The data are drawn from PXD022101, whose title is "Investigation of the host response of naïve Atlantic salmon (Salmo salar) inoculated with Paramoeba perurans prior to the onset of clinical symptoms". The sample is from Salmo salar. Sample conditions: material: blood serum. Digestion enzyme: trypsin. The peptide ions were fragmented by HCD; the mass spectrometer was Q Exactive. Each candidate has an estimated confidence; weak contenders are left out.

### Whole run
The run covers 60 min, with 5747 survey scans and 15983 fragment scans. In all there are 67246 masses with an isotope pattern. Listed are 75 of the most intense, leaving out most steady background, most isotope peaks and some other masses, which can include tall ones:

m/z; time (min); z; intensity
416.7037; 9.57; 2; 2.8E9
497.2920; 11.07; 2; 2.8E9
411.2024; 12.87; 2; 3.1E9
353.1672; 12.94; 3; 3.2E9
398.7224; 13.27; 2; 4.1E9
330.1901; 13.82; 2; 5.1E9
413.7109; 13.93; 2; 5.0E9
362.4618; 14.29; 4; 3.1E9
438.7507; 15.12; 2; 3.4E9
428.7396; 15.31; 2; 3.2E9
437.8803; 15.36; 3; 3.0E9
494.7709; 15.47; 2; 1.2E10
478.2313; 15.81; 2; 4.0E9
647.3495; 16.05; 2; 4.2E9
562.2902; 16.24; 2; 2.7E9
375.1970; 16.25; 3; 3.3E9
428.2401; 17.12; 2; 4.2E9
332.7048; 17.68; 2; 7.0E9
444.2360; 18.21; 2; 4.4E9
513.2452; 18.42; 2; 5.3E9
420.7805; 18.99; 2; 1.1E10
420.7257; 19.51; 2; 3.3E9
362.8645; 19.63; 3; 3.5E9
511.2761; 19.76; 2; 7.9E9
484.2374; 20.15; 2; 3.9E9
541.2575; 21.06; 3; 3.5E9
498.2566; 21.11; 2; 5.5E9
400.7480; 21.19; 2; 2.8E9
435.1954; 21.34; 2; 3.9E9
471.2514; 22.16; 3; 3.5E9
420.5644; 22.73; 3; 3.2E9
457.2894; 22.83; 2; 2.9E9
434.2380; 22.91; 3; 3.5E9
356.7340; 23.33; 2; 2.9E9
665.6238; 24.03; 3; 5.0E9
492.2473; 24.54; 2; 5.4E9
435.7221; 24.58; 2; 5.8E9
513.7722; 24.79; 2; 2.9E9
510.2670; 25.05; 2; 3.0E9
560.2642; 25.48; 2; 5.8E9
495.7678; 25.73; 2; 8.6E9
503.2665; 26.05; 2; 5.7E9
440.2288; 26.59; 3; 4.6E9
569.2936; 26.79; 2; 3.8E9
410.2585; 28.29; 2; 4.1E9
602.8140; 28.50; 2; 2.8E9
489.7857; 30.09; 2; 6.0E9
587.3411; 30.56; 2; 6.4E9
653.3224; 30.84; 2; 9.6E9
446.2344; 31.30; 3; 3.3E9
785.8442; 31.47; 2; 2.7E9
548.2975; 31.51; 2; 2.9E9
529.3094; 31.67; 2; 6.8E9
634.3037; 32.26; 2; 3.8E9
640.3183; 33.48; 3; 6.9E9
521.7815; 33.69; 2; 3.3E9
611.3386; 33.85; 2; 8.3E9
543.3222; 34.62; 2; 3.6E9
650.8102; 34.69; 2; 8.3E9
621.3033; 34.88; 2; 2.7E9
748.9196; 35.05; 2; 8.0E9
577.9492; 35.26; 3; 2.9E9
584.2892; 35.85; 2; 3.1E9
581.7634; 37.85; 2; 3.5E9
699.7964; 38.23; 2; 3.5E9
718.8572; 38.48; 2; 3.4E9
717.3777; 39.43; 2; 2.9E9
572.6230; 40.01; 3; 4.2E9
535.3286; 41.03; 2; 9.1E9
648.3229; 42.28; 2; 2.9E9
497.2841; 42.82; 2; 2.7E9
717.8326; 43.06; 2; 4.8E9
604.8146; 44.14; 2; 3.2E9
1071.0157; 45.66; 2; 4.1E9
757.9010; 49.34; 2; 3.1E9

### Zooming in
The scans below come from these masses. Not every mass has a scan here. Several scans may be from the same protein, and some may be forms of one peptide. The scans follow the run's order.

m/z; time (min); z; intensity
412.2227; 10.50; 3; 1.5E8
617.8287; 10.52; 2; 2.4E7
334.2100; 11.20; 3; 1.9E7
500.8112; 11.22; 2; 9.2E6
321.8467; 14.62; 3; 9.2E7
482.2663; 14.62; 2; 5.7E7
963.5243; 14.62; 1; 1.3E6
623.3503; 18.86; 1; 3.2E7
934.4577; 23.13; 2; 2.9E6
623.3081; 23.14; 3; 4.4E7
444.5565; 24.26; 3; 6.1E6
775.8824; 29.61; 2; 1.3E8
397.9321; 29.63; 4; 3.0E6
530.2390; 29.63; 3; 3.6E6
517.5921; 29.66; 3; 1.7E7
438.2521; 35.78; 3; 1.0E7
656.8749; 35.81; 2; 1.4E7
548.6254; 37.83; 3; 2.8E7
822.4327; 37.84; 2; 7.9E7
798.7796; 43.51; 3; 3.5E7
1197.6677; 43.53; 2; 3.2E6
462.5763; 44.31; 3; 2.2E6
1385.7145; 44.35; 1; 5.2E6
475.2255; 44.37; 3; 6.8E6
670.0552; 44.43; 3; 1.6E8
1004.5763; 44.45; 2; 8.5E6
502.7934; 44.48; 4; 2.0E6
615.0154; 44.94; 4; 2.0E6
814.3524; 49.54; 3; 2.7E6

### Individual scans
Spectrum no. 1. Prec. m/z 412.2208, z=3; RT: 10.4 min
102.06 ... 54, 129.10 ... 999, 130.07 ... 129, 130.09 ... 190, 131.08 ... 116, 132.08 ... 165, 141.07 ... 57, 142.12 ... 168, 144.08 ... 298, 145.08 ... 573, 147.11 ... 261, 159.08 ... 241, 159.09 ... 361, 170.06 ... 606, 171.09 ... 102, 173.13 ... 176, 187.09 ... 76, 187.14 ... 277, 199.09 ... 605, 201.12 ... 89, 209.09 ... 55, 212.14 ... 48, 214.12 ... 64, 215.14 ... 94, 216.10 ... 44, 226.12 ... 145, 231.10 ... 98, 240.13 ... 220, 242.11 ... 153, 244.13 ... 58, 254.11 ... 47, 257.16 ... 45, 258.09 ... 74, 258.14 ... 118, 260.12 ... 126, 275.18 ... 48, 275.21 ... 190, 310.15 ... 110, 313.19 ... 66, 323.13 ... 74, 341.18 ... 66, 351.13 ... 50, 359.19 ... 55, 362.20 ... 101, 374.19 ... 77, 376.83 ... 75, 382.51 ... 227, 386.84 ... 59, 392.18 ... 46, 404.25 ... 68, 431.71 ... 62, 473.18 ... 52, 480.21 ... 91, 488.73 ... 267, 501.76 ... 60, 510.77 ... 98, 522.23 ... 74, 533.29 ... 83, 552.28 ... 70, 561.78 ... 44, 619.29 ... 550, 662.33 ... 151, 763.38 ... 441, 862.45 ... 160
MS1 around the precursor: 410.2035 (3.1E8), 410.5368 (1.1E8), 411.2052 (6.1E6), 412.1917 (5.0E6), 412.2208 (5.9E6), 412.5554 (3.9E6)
Proposed peptides:
1. ITGTVTEEEKK	almost certain, 99%
Protein: Carboxylic ester hydrolase (ces3, A0A1S3KM69)
Peak identities:
ion	m/z
y1-H2O	129.10
y6	763.38
a2	187.14
y1	147.11
y2	275.21
y1-NH3	130.09
y7	862.45
TGT-H2O internal	242.11
y5	662.33
TGT internal	260.12
y4-H2O++	258.14
y9++	510.77
b2	215.14
y4	533.29
y10-H2O++	552.28
y3	404.25
y9-H2O++	501.76
TGTV internal	359.19
immonium E	102.06

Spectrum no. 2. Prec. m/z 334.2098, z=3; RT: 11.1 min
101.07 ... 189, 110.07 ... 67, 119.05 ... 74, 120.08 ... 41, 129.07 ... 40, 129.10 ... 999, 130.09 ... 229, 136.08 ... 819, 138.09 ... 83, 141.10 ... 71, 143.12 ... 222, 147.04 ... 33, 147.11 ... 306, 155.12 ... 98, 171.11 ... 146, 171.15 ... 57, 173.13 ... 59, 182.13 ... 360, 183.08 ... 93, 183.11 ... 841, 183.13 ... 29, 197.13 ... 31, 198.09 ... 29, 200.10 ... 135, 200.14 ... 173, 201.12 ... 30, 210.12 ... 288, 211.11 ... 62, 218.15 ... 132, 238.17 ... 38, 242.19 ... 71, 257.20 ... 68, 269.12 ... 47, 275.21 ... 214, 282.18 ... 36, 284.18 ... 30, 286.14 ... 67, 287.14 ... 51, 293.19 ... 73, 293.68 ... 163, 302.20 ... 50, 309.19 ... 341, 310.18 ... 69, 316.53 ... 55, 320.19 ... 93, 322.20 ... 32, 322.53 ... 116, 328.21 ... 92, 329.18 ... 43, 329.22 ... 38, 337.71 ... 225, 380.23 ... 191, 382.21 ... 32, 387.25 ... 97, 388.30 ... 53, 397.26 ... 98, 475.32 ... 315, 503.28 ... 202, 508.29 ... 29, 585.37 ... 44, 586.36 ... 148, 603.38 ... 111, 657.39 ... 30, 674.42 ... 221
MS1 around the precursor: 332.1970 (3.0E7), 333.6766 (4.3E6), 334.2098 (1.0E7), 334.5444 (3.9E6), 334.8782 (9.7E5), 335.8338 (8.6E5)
Proposed peptides:
1. QVVAQSLKK	almost certain, 99%
Protein: Carboxylic ester hydrolase (ces3, A0A1S3KM69)
Peak identities:
ion	m/z
y1-H2O	129.10
SL-H2O internal	183.11
b3-H2O	309.19
y4	475.32
y1	147.11
b2-H2O	210.12
y1-NH3	130.09
y6++	337.71
VA-CO internal	143.12
y6	674.42
y2	275.21
b4-H2O	380.23
a1	101.07
a2	200.14
y5-NH3++	293.68
y5-NH3	586.36
VA internal	171.11
AQ internal	200.10
y5	603.38
y7++	387.25
prec-H2O+++	328.21
y5-H2O++	293.19
LK internal	242.19
b3-NH3	310.18
y2-H2O	257.20
b2-NH3	211.11
SL-CO internal	173.13
AQS internal	287.14
y5++	302.20
AQS-H2O internal	269.12
y5-H2O	585.37
y4++	238.17
SLK internal	329.22
SL internal	201.12
y6-NH3	657.39
b5-H2O	508.29

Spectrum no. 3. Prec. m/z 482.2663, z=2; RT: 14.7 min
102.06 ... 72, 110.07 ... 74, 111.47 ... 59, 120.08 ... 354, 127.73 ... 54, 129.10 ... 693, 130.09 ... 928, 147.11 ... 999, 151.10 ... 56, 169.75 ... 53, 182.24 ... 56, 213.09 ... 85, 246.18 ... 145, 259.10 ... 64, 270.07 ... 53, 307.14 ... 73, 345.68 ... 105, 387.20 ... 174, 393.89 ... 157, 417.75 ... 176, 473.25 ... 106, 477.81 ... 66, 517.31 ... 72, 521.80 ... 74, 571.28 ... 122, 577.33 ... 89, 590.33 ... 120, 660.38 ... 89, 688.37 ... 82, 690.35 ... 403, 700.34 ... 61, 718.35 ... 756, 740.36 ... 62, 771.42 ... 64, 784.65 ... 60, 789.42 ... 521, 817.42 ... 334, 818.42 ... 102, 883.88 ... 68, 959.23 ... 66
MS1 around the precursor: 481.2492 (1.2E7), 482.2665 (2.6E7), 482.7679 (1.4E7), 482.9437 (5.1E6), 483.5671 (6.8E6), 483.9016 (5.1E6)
Proposed peptides:
1. ETRPSFVK	almost certain, 98%
Protein: Carboxylic ester hydrolase (ces3, A0A1S3KM69)
Peak identities:
ion	m/z
y1	147.11
y1-NH3	130.09
b6	718.35
y1-H2O	129.10
a7	789.42
a6	690.35
immonium F	120.08
b7	817.42
y7++	417.75
b3	387.20
y2	246.18
b5	571.28
prec-H2O++	473.25
y5	577.33
b2-H2O	213.09
a1	102.06
b6-H2O	700.34

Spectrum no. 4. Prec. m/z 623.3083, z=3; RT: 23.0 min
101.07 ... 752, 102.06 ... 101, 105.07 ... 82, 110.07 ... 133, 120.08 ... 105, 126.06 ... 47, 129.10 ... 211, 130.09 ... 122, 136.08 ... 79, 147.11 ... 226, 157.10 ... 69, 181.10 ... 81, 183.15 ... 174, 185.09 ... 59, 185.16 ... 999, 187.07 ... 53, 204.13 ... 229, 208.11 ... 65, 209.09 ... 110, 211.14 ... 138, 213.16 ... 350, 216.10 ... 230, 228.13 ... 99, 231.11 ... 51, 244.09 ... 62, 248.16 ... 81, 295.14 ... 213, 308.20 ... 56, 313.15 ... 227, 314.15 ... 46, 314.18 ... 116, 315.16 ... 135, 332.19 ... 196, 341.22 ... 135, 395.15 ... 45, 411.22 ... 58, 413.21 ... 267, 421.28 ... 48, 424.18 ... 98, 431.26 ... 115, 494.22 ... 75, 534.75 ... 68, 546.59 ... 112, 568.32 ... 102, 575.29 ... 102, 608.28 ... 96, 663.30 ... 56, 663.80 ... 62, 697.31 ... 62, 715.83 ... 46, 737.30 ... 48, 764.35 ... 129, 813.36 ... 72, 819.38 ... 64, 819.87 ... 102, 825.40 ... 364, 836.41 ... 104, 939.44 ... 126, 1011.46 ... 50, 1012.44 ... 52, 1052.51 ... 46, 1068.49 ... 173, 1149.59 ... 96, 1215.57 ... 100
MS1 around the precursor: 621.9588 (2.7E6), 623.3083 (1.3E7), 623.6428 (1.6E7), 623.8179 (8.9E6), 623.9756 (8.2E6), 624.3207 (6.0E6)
Proposed peptides:
1. LVQPSQFGGEPC[Carbamidomethyl]HVQGK	almost certain, 99%
Protein: Complement component C8 beta chain (c8b, A0A1S3R506)
Peak identities:
ion	m/z
a2	185.16
immonium Q	101.07
y7	825.40
b2	213.16
y7++	413.21
SQ internal	216.10
y2	204.13
QPS internal	313.15
y1	147.11
QPS-H2O internal	295.14
y1-H2O	129.10
y3	332.19
y10	1068.49
y3-NH3	315.16
b3	341.22
immonium H	110.07
y14++	764.35
y1-NH3	130.09
y3-H2O	314.18
y4	431.26
immonium F	120.08
y15-NH3++	819.87
y5	568.32
immonium E	102.06
y11	1215.57
VQ internal	228.13
y11++	608.28
PC[Carbamidomethyl]HV internal	494.22
PS-CO internal	157.10
y10++	534.75
y15-H2O++	819.38
y12-NH3++	663.80
GGE internal	244.09
PS internal	185.09
GE internal	187.07
y13++	715.83
PC[Carbamidomethyl]H internal	395.15

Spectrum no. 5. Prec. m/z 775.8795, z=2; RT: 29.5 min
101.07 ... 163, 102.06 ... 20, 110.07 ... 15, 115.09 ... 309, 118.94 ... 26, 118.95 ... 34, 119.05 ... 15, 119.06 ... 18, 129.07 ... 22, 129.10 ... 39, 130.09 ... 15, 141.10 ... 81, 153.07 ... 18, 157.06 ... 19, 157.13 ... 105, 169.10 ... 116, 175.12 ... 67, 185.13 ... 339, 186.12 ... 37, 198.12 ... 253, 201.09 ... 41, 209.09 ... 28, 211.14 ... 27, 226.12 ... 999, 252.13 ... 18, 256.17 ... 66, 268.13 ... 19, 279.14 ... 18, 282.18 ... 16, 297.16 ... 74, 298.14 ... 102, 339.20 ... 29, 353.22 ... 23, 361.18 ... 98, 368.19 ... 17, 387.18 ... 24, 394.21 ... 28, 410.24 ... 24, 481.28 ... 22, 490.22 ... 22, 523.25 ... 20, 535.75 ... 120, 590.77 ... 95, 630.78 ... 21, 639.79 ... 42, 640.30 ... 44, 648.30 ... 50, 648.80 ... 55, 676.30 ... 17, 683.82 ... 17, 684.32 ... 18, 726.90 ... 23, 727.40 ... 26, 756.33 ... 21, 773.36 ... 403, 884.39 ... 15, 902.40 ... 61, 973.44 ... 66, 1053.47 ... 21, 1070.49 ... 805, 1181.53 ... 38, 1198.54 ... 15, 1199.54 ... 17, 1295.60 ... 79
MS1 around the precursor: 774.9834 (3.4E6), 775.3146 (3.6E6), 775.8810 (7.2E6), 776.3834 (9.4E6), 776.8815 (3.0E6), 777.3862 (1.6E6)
Proposed peptides:
1. LAAPQPAEPWEGER	almost certain, 99%
Protein: Carboxylic ester hydrolase (ces3, A0A1S3KM69)
Peak identities:
ion	m/z
PQ internal	226.12
y9	1070.49
y6	773.36
b2	185.13
PQ-CO internal	198.12
immonium Q	101.07
y9++	535.75
AP internal	169.10
a2	157.13
PAE internal	298.14
y3	361.18
y10-H2O++	590.77
AP-CO internal	141.10
y11	1295.60
APQ internal	297.16
y1	175.12
b3	256.17
y8	973.44
y7	902.40
y11++ M+1	648.80
y11++	648.30
y11-NH3++ M+1	640.30
y11-NH3++	639.79
AE internal	201.09
y10-NH3	1181.53
APQP internal	394.21
b4	353.22
y4	490.22
b5	481.28
y9-NH3	1053.47
y6-NH3	756.33
immonium E	102.06
PQPAE internal	523.25
y12++ M+1	684.32
y5	676.30
y10 M+1	1199.54
AAPQ internal	368.19
y12++	683.82
y7-H2O	884.39
y10	1198.54

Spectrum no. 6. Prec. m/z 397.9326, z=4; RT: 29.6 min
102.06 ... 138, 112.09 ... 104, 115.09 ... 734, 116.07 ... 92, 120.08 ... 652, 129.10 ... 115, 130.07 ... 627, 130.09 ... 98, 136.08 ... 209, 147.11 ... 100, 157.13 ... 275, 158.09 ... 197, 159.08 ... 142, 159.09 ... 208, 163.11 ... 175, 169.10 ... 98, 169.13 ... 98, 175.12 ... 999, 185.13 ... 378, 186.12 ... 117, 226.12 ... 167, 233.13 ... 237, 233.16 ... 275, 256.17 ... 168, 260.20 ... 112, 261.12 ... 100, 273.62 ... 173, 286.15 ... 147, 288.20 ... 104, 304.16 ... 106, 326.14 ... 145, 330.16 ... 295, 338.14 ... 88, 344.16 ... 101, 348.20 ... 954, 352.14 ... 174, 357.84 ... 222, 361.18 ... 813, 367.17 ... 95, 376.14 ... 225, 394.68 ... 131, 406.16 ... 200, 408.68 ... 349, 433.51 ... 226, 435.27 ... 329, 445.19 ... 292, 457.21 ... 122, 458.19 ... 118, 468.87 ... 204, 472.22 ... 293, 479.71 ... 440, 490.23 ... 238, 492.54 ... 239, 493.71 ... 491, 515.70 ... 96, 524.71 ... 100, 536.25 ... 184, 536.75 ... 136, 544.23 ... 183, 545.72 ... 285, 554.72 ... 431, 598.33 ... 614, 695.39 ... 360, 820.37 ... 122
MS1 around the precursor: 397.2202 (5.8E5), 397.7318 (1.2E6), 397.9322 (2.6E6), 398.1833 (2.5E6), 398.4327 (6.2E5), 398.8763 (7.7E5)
Relative to scan 5, this peptide measures about 37.96 Da heavier. Shared peaks include scan 5's b2, b3, y1, y3 and y4. Moved by the same mass, divided by the ion's charge: that scan's y9++ to 554.72.
Proposed peptides:
1. LAAPQPAEPWEGER plus a calcium ion in place of two protons (+37.947 Da), site not determined	highly likely, 90%
Protein: Carboxylic ester hydrolase (ces3, A0A1S3KM69)
Peak identities:
ion	m/z
y1	175.12
y3	361.18
y9++	554.72
b2	185.13
y4-H2O	472.22
y9-H2O++	545.72
a2	157.13
y4	490.23
immonium W	159.09
y1-NH3	158.09
b3	256.17
y2-H2O	286.15
immonium E	102.06
y2	304.16
immonium R-NH3	112.09
y3-NH3	344.16

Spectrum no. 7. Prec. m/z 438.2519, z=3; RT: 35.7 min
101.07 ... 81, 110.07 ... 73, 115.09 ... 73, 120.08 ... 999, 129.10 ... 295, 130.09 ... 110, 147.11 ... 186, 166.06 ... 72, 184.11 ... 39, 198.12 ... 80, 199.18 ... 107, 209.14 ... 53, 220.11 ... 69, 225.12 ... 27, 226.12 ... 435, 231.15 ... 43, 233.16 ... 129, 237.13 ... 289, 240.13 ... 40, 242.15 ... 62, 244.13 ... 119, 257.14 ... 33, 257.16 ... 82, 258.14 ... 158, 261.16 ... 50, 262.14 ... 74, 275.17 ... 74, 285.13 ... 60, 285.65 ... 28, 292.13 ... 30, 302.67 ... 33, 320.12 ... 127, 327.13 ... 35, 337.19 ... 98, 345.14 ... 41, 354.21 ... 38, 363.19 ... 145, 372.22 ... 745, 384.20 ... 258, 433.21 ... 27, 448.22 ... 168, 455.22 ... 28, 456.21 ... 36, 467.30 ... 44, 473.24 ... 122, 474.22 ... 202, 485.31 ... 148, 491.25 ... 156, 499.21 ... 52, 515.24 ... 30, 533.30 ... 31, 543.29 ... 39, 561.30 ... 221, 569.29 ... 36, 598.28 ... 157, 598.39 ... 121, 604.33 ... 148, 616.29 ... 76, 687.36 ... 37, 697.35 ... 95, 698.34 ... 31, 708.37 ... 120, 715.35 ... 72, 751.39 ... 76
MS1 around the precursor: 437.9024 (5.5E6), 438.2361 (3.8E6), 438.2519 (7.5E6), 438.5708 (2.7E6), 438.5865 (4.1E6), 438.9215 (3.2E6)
Proposed peptides:
1. VHFMTVLLPQK	almost certain, 99%
Protein: Carboxylic ester hydrolase (ces3, A0A1S3KM69)
Peak identities:
ion	m/z
immonium F	120.08
y3	372.22
PQ internal	226.12
y1-H2O	129.10
b2	237.13
b3	384.20
y1	147.11
y2-NH3	258.14
b5-H2O	598.28
y4	485.31
y5	598.39
y1-NH3	130.09
b6-H2O	697.35
y2-H2O	257.16
immonium Q	101.07
PQ-CO internal	198.12
b5	616.29
y2	275.17
immonium H	110.07
b6	715.35
HF internal	285.13
a2	209.14
y4-H2O	467.30
y3-H2O	354.21
a6	687.36
b4	515.24

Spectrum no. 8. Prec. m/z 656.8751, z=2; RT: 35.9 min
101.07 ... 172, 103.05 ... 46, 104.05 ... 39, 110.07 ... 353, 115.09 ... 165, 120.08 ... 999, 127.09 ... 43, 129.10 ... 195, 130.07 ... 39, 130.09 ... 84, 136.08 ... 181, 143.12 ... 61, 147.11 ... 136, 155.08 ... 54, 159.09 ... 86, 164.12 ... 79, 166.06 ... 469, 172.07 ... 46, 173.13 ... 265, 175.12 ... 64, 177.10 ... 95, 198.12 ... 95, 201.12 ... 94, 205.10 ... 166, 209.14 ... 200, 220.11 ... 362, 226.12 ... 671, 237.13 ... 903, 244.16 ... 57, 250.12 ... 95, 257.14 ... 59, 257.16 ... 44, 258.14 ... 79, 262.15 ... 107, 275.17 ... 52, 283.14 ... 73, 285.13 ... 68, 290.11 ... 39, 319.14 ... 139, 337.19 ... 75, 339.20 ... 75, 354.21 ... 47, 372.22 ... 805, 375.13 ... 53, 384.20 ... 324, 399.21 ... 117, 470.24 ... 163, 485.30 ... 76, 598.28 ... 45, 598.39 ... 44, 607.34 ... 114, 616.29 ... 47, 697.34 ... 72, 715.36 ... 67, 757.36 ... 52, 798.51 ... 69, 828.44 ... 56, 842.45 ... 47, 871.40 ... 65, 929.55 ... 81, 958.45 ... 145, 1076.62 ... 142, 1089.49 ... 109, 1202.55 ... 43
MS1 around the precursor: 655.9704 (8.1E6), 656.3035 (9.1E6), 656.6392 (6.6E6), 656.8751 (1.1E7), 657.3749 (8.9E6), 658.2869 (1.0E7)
The same neutral mass as scan 7, in a different charge state and at about the same time. The peaks in common include that scan's b3, b5, b6, y1, y2, y3, y4 and y5.
Proposed peptides:
1. VHFMTVLLPQK	almost certain, 99%
Protein: Carboxylic ester hydrolase (ces3, A0A1S3KM69)
Peak identities:
ion	m/z
immonium F	120.08
b2	237.13
y3	372.22
PQ internal	226.12
immonium H	110.07
b3	384.20
TV-CO internal	173.13
a2	209.14
y1-H2O	129.10
immonium Q	101.07
y9	1076.62
y1	147.11
y10++	607.34
PQ-CO internal	198.12
TV internal	201.12
y1-NH3	130.09
y8	929.55
y2-NH3	258.14
y4	485.30
LPQ internal	339.20
y7	798.51
HF internal	285.13
b6	715.36
HF-CO internal	257.14
b7	828.44
y2	275.17
b5	616.29
y3-H2O	354.21
b5-H2O	598.28
y5	598.39
y2-H2O	257.16
immonium M	104.05
Likely co-fragmented peptide: FGNYGPQLMSNTWAHSR (3+, m/z 655.97): y1 175.12, b2 205.10, y2 262.15, b3 319.14, y3 399.21, y4 470.24, y8 958.45, y9 1089.49

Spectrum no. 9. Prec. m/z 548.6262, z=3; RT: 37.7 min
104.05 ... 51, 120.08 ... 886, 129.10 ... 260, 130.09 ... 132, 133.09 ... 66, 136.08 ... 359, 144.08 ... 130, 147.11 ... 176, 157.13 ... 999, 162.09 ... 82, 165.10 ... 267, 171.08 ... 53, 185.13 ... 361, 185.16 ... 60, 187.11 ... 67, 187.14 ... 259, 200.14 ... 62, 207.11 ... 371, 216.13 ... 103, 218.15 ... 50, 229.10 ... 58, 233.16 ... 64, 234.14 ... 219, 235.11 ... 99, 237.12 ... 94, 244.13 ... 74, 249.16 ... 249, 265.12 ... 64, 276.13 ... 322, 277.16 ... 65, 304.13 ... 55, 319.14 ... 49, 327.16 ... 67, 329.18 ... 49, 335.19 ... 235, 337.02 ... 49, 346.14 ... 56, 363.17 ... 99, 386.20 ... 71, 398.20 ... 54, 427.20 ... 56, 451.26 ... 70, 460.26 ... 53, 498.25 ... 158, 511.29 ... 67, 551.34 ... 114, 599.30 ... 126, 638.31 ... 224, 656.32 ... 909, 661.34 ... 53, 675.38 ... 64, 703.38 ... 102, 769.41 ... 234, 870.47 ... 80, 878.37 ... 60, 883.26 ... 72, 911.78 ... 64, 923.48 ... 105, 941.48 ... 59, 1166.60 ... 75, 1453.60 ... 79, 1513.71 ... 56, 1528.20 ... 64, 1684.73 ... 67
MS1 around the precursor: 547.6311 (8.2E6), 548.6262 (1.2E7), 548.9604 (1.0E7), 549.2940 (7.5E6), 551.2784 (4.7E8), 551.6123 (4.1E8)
Proposed peptides:
1. AIFQSGVATLGTYTSK	almost certain, 99%
Protein: Carboxylic ester hydrolase (ces3, A0A1S3KM69)
Peak identities:
ion	m/z
a2	157.13
y6	656.32
immonium F	120.08
b2	185.13
immonium Y	136.08
FQ internal	276.13
y1-H2O	129.10
y3	335.19
y7	769.41
y6-H2O	638.31
y2	234.14
y1	147.11
y4	498.25
y1-NH3	130.09
y5	599.30
y9-H2O	923.48
y2-H2O	216.13
b7	703.38
FQS internal	363.17
TY-CO internal	237.12
y12-H2O	1166.60
SGV internal	244.13
a7	675.38
TY internal	265.12
b4	460.26
GVAT internal	329.18

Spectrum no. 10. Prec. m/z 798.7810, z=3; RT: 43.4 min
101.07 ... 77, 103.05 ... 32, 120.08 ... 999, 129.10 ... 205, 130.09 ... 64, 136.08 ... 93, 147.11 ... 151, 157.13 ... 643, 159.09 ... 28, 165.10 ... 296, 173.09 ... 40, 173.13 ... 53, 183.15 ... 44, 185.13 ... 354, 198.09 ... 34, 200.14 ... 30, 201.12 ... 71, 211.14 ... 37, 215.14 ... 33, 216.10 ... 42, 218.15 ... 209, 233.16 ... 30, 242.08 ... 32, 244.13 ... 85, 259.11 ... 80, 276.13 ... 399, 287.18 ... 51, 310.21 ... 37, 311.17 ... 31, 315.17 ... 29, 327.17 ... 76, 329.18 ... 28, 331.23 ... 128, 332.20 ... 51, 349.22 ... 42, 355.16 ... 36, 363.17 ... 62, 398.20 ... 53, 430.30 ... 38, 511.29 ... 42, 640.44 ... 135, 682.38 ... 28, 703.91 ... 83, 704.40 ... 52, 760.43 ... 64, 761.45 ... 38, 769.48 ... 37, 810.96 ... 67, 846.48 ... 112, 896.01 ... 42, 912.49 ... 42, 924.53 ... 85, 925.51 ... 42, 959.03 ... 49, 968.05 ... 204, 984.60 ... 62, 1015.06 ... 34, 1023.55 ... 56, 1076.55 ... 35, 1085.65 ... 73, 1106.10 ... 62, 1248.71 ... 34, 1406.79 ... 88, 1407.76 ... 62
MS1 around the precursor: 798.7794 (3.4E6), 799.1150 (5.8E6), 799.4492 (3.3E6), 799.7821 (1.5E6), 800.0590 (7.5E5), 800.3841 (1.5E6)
Against scan 9, the neutral mass is about 750.46 Da heavier. Recurring here: scan 9's b2 and y1. Moved by the same mass: scan 9's y2 to 984.60 (y9 here), y3 to 1085.65 (y10 here), y4 to 1248.71 (y11 here), y6 to 1406.79 (y13 here).
Proposed peptides:
1. AIFQSGVATLGTYTSKEPLVIAK	almost certain, 99%
Protein: Carboxylic ester hydrolase (ces3, A0A1S3KM69)
Peak identities:
ion	m/z
immonium F	120.08
a2	157.13
FQ internal	276.13
b2	185.13
y2	218.15
y1-H2O	129.10
y19++	968.05
y1	147.11
y6	640.44
y3	331.23
y16++	846.48
immonium Y	136.08
y13	1406.79
y18++	924.53
SGV internal	244.13
y13++	703.91
immonium Q	101.07
y10	1085.65
y2-NH3	201.12
y15++	810.96
y14++	760.43
y1-NH3	130.09
y9	984.60
FQS internal	363.17
b20-H2O++	1023.55
b3	332.20
y19-H2O++	959.03
PL-CO internal	183.15
QS internal	216.10
y17++	896.01
AT internal	173.09
y4	430.30
PL internal	211.14
PLV internal	310.21
y7	769.48
QS-H2O internal	198.09
y11	1248.71
TL internal	215.14
y2-H2O	200.14
SGVA internal	315.17
GVAT internal	329.18

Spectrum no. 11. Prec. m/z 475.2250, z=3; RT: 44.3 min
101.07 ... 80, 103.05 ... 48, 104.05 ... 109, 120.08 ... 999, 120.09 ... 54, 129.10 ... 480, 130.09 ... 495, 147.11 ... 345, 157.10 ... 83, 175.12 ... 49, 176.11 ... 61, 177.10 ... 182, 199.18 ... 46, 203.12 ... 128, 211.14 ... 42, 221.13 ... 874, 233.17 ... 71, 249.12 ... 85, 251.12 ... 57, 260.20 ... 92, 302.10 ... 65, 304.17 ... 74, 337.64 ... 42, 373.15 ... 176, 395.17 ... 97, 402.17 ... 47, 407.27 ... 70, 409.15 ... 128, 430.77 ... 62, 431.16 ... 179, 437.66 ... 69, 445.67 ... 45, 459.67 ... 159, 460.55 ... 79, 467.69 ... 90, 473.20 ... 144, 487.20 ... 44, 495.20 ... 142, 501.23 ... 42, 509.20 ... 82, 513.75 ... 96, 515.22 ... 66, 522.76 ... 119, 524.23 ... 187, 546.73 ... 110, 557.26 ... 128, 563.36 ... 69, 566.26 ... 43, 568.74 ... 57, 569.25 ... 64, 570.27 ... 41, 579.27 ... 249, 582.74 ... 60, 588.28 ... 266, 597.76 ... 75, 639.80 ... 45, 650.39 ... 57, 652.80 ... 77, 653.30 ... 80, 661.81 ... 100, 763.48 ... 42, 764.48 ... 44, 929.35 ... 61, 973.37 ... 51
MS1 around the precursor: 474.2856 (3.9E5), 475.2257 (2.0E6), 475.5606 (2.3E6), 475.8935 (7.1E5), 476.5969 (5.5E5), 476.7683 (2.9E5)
Proposed peptides:
1. TFMGATVDGVFLK with a calcium ion in place of two protons (+37.947 Da); the site is not settled	highly likely, 90%
Protein: Carboxylic ester hydrolase (ces3, A0A1S3KM69)
Peak identities:
ion	m/z
immonium F	120.08
a2	221.13
y1-NH3	130.09
y1-H2O	129.10
y1	147.11
y11++	588.28
y11-H2O++	579.27
y10++	522.76
immonium M	104.05
y12++	661.81
y10-H2O++	513.75
y2	260.20
b2	249.12
GV internal	157.10
y12-NH3++	653.30
y12-H2O++	652.80
GVF internal	304.17
y3	407.27
y5	563.36

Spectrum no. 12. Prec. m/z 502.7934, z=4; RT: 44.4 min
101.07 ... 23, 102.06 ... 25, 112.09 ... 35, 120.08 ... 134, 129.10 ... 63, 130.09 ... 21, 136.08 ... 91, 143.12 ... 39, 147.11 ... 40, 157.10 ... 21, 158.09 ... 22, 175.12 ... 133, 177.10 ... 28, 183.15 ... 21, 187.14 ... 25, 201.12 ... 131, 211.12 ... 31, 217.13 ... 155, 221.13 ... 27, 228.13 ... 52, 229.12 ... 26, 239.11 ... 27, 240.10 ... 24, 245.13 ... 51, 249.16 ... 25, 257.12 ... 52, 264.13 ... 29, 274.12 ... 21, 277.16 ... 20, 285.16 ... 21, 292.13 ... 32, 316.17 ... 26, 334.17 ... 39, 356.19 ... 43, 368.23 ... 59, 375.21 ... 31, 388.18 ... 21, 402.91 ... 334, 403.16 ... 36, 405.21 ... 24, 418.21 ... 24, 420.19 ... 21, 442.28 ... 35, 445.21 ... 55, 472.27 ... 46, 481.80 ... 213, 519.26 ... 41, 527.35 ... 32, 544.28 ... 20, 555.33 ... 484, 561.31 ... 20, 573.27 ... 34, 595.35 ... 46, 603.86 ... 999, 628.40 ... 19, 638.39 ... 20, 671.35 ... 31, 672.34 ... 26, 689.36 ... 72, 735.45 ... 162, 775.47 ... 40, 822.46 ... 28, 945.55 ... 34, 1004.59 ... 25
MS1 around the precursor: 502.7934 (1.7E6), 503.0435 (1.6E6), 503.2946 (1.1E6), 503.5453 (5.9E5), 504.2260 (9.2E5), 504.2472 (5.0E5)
Proposed peptides:
1. VQQYLGIPFARPPVGPLR	almost certain, 99%
Protein: Carboxylic ester hydrolase (ces3, A0A1S3KM69)
Peak identities:
ion	m/z
y11++	603.86
y10++	555.33
y11+++	402.91
y9++	481.80
y7	735.45
PF-CO internal	217.13
immonium F	120.08
y1	175.12
immonium Y	136.08
b6	689.36
VG-CO internal	129.10
y7++	368.23
b2	228.13
QQ internal	257.12
PF internal	245.13
y11-NH3++	595.35
PFAR internal	472.27
b3	356.19
b4	519.26
immonium R-NH3	112.09
y4	442.28
QY internal	292.13
FAR internal	375.21
b6-H2O	671.35
QY-CO internal	264.13
PFA internal	316.17
b6-NH3	672.34
YL-CO internal	249.16
QYL internal	405.21
immonium Q	101.07
y1-NH3	158.09
QQY internal	420.19
VG internal	157.10
YL internal	277.16
y6	638.39

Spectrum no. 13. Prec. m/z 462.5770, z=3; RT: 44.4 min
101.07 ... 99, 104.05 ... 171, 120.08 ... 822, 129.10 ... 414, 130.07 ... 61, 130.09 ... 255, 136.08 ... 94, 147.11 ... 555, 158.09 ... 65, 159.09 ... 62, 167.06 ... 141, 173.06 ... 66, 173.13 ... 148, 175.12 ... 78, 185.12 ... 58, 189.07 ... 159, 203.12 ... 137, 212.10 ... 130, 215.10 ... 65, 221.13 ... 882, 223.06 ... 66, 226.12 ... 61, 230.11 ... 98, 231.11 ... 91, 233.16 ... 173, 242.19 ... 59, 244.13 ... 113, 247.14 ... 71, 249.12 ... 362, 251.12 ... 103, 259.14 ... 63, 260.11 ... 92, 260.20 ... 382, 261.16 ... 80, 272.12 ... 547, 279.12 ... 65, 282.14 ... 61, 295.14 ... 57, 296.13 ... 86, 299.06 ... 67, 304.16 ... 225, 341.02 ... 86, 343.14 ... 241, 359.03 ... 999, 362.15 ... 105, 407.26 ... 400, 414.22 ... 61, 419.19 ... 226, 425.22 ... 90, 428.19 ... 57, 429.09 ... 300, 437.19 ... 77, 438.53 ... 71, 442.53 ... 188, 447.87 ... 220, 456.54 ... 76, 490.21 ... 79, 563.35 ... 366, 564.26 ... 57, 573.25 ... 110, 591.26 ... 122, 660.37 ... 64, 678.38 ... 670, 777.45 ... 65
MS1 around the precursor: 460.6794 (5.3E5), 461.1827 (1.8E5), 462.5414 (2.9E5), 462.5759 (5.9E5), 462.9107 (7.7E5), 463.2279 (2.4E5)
Against scan 11, this peptide measures about 37.94 Da lighter. Recurring here: that scan's b2, y1, y2, y3 and y5.
Proposed peptides:
1. TFMGATVDGVFLK	almost certain, 99%
Protein: Carboxylic ester hydrolase (ces3, A0A1S3KM69)
Peak identities:
ion	m/z
a2	221.13
immonium F	120.08
y6	678.38
y1	147.11
VDG internal	272.12
y1-H2O	129.10
y3	407.26
y2	260.20
y5	563.35
b2	249.12
y1-NH3	130.09
DGVF internal	419.19
GVF internal	304.16
FL-CO internal	233.16
immonium M	104.05
MG internal	189.07
GAT-H2O internal	212.10
b6-H2O	591.26
b3-H2O	362.15
FM-CO internal	251.12
GAT internal	230.11
MGA internal	260.11
b2-H2O	231.11
FL internal	261.16
b5-H2O	490.21
b4	437.19
VF internal	247.14
DG internal	173.06
y7	777.45
FM internal	279.12
VD internal	215.10
y6-H2O	660.37
y2-H2O	242.19

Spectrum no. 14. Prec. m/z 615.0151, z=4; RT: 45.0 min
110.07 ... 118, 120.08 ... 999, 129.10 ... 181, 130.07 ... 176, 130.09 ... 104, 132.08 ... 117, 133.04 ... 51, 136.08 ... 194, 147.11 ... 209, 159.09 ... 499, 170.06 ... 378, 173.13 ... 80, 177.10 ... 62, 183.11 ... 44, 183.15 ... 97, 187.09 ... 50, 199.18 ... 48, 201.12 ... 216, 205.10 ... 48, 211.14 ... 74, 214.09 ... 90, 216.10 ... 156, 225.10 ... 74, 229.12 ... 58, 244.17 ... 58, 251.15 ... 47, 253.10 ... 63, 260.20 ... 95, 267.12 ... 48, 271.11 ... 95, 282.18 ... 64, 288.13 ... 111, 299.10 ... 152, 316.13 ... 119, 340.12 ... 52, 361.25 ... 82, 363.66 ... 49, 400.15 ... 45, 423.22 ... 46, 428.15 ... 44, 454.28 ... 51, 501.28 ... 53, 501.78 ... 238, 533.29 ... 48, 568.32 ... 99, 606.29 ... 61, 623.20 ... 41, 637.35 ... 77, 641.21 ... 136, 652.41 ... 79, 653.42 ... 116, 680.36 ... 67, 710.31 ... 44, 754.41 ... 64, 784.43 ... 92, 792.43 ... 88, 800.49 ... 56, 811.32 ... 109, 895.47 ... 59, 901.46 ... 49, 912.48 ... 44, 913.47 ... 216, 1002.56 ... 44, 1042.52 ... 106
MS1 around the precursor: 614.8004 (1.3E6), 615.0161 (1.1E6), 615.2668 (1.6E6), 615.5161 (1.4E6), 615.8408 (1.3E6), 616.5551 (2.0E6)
Proposed peptides:
1. SDHADDIGFM[Oxidation]FGSC[Carbamidomethyl]FWNGHIK	highly likely, 90%
Protein: Carboxylic ester hydrolase (ces3, A0A1S3KM69)
Peak identities:
ion	m/z
immonium F	120.08
immonium W	159.09
y1	147.11
y1-H2O	129.10
b6	641.21
immonium H	110.07
b8	811.32
y1-NH3	130.09
y5	568.32
y2	260.20
y6	754.41
y15+++	606.29
b3	340.12
y4	454.28
immonium C(cam)	133.04
y7	901.46
b6-H2O	623.20

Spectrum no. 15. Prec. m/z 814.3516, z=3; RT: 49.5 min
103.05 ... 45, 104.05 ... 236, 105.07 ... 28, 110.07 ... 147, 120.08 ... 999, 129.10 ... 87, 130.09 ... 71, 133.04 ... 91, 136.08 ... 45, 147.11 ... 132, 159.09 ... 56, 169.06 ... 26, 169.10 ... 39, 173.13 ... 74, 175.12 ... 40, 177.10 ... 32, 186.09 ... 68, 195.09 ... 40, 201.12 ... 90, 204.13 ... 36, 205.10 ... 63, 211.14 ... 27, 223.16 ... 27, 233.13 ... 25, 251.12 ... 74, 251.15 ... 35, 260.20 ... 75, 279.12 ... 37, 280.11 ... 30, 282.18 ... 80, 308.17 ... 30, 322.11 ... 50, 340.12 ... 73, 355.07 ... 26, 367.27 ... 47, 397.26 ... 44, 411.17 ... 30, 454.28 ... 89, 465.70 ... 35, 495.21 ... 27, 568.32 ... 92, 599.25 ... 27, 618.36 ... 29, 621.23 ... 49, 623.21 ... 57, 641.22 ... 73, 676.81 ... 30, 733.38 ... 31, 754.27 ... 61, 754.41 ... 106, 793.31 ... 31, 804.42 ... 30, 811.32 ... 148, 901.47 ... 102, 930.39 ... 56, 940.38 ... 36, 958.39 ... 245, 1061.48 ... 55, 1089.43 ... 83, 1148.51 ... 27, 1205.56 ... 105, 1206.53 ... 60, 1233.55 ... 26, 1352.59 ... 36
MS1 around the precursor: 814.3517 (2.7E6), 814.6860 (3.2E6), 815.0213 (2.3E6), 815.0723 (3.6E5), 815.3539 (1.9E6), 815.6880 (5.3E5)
Against scan 14, this peptide measures about 16.00 Da lighter. Shared peaks include scan 14's b6, b8, y1, y2, y4, y5, y6 and y7.
Proposed peptides:
1. SDHADDIGFMFGSC[Carbamidomethyl]FWNGHIK	almost certain, 99%
Protein: Carboxylic ester hydrolase (ces3, A0A1S3KM69)
Peak identities:
ion	m/z
immonium F	120.08
b9	958.39
immonium M	104.05
b8	811.32
immonium H	110.07
y1	147.11
y6	754.41
y10	1205.56
y7	901.47
y5	568.32
immonium C(cam)	133.04
y4	454.28
y1-H2O	129.10
b10	1089.43
y2	260.20
FM-CO internal	251.12
b6	641.22
b3	340.12
y1-NH3	130.09
GF internal	205.10
b6-H2O	623.21
a9	930.39
immonium W	159.09
y8	1061.48
b3-H2O	322.11
y3	397.26
GH internal	195.09
FM internal	279.12
b9-H2O	940.38
HI internal	251.15
GF-CO internal	177.10
b8-H2O	793.31
GHI internal	308.17
b4	411.17
y11++	676.81
y9	1148.51
WNGH internal	495.21
HI-CO internal	223.16

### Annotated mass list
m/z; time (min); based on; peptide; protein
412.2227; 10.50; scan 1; ITGTVTEEEKK; ces3
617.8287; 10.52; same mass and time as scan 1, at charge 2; ITGTVTEEEKK; ces3
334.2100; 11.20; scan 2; QVVAQSLKK; ces3
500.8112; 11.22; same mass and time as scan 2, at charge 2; QVVAQSLKK; ces3
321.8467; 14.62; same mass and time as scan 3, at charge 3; ETRPSFVK; ces3
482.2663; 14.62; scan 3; ETRPSFVK; ces3
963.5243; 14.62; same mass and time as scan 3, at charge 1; ETRPSFVK; ces3
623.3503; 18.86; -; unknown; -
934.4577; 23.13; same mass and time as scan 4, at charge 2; LVQPSQFGGEPC[Carbamidomethyl]HVQGK; c8b
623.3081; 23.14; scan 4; LVQPSQFGGEPC[Carbamidomethyl]HVQGK; c8b
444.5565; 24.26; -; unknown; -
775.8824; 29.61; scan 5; LAAPQPAEPWEGER; ces3
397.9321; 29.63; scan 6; LAAPQPAEPWEGER and a calcium ion in place of two protons (+37.947 Da), position not fixed by the fragments; ces3
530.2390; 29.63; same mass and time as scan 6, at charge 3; LAAPQPAEPWEGER plus a calcium ion in place of two protons (+37.947 Da), site not determined; ces3
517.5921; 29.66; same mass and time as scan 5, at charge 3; LAAPQPAEPWEGER; ces3
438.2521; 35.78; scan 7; VHFMTVLLPQK; ces3
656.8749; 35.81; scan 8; VHFMTVLLPQK; ces3
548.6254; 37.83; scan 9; AIFQSGVATLGTYTSK; ces3
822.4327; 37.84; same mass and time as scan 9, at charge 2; AIFQSGVATLGTYTSK; ces3
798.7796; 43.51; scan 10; AIFQSGVATLGTYTSKEPLVIAK; ces3
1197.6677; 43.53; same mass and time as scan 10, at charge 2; AIFQSGVATLGTYTSKEPLVIAK; ces3
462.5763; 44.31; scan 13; TFMGATVDGVFLK; ces3
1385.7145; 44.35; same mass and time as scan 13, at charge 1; TFMGATVDGVFLK; ces3
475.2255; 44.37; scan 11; TFMGATVDGVFLK with a calcium ion in place of two protons (+37.947 Da) (unlocalised); ces3
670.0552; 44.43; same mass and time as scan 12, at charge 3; VQQYLGIPFARPPVGPLR; ces3
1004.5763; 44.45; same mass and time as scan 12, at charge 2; VQQYLGIPFARPPVGPLR; ces3
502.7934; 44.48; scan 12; VQQYLGIPFARPPVGPLR; ces3
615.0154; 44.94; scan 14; SDHADDIGFM[Oxidation]FGSC[Carbamidomethyl]FWNGHIK; ces3
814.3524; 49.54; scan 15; SDHADDIGFMFGSC[Carbamidomethyl]FWNGHIK; ces3

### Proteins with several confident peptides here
- Scans 1, 2, 3, 5, 6, 7, 8, 9, 10, 11, 12, 13, 14 and 15: 10 peptides of Carboxylic ester hydrolase (ces3, A0A1S3KM69). These scans cover residues 64-95, 258-280, 317-329, 455-494, 536-544 and 547-557 of its 569 residues.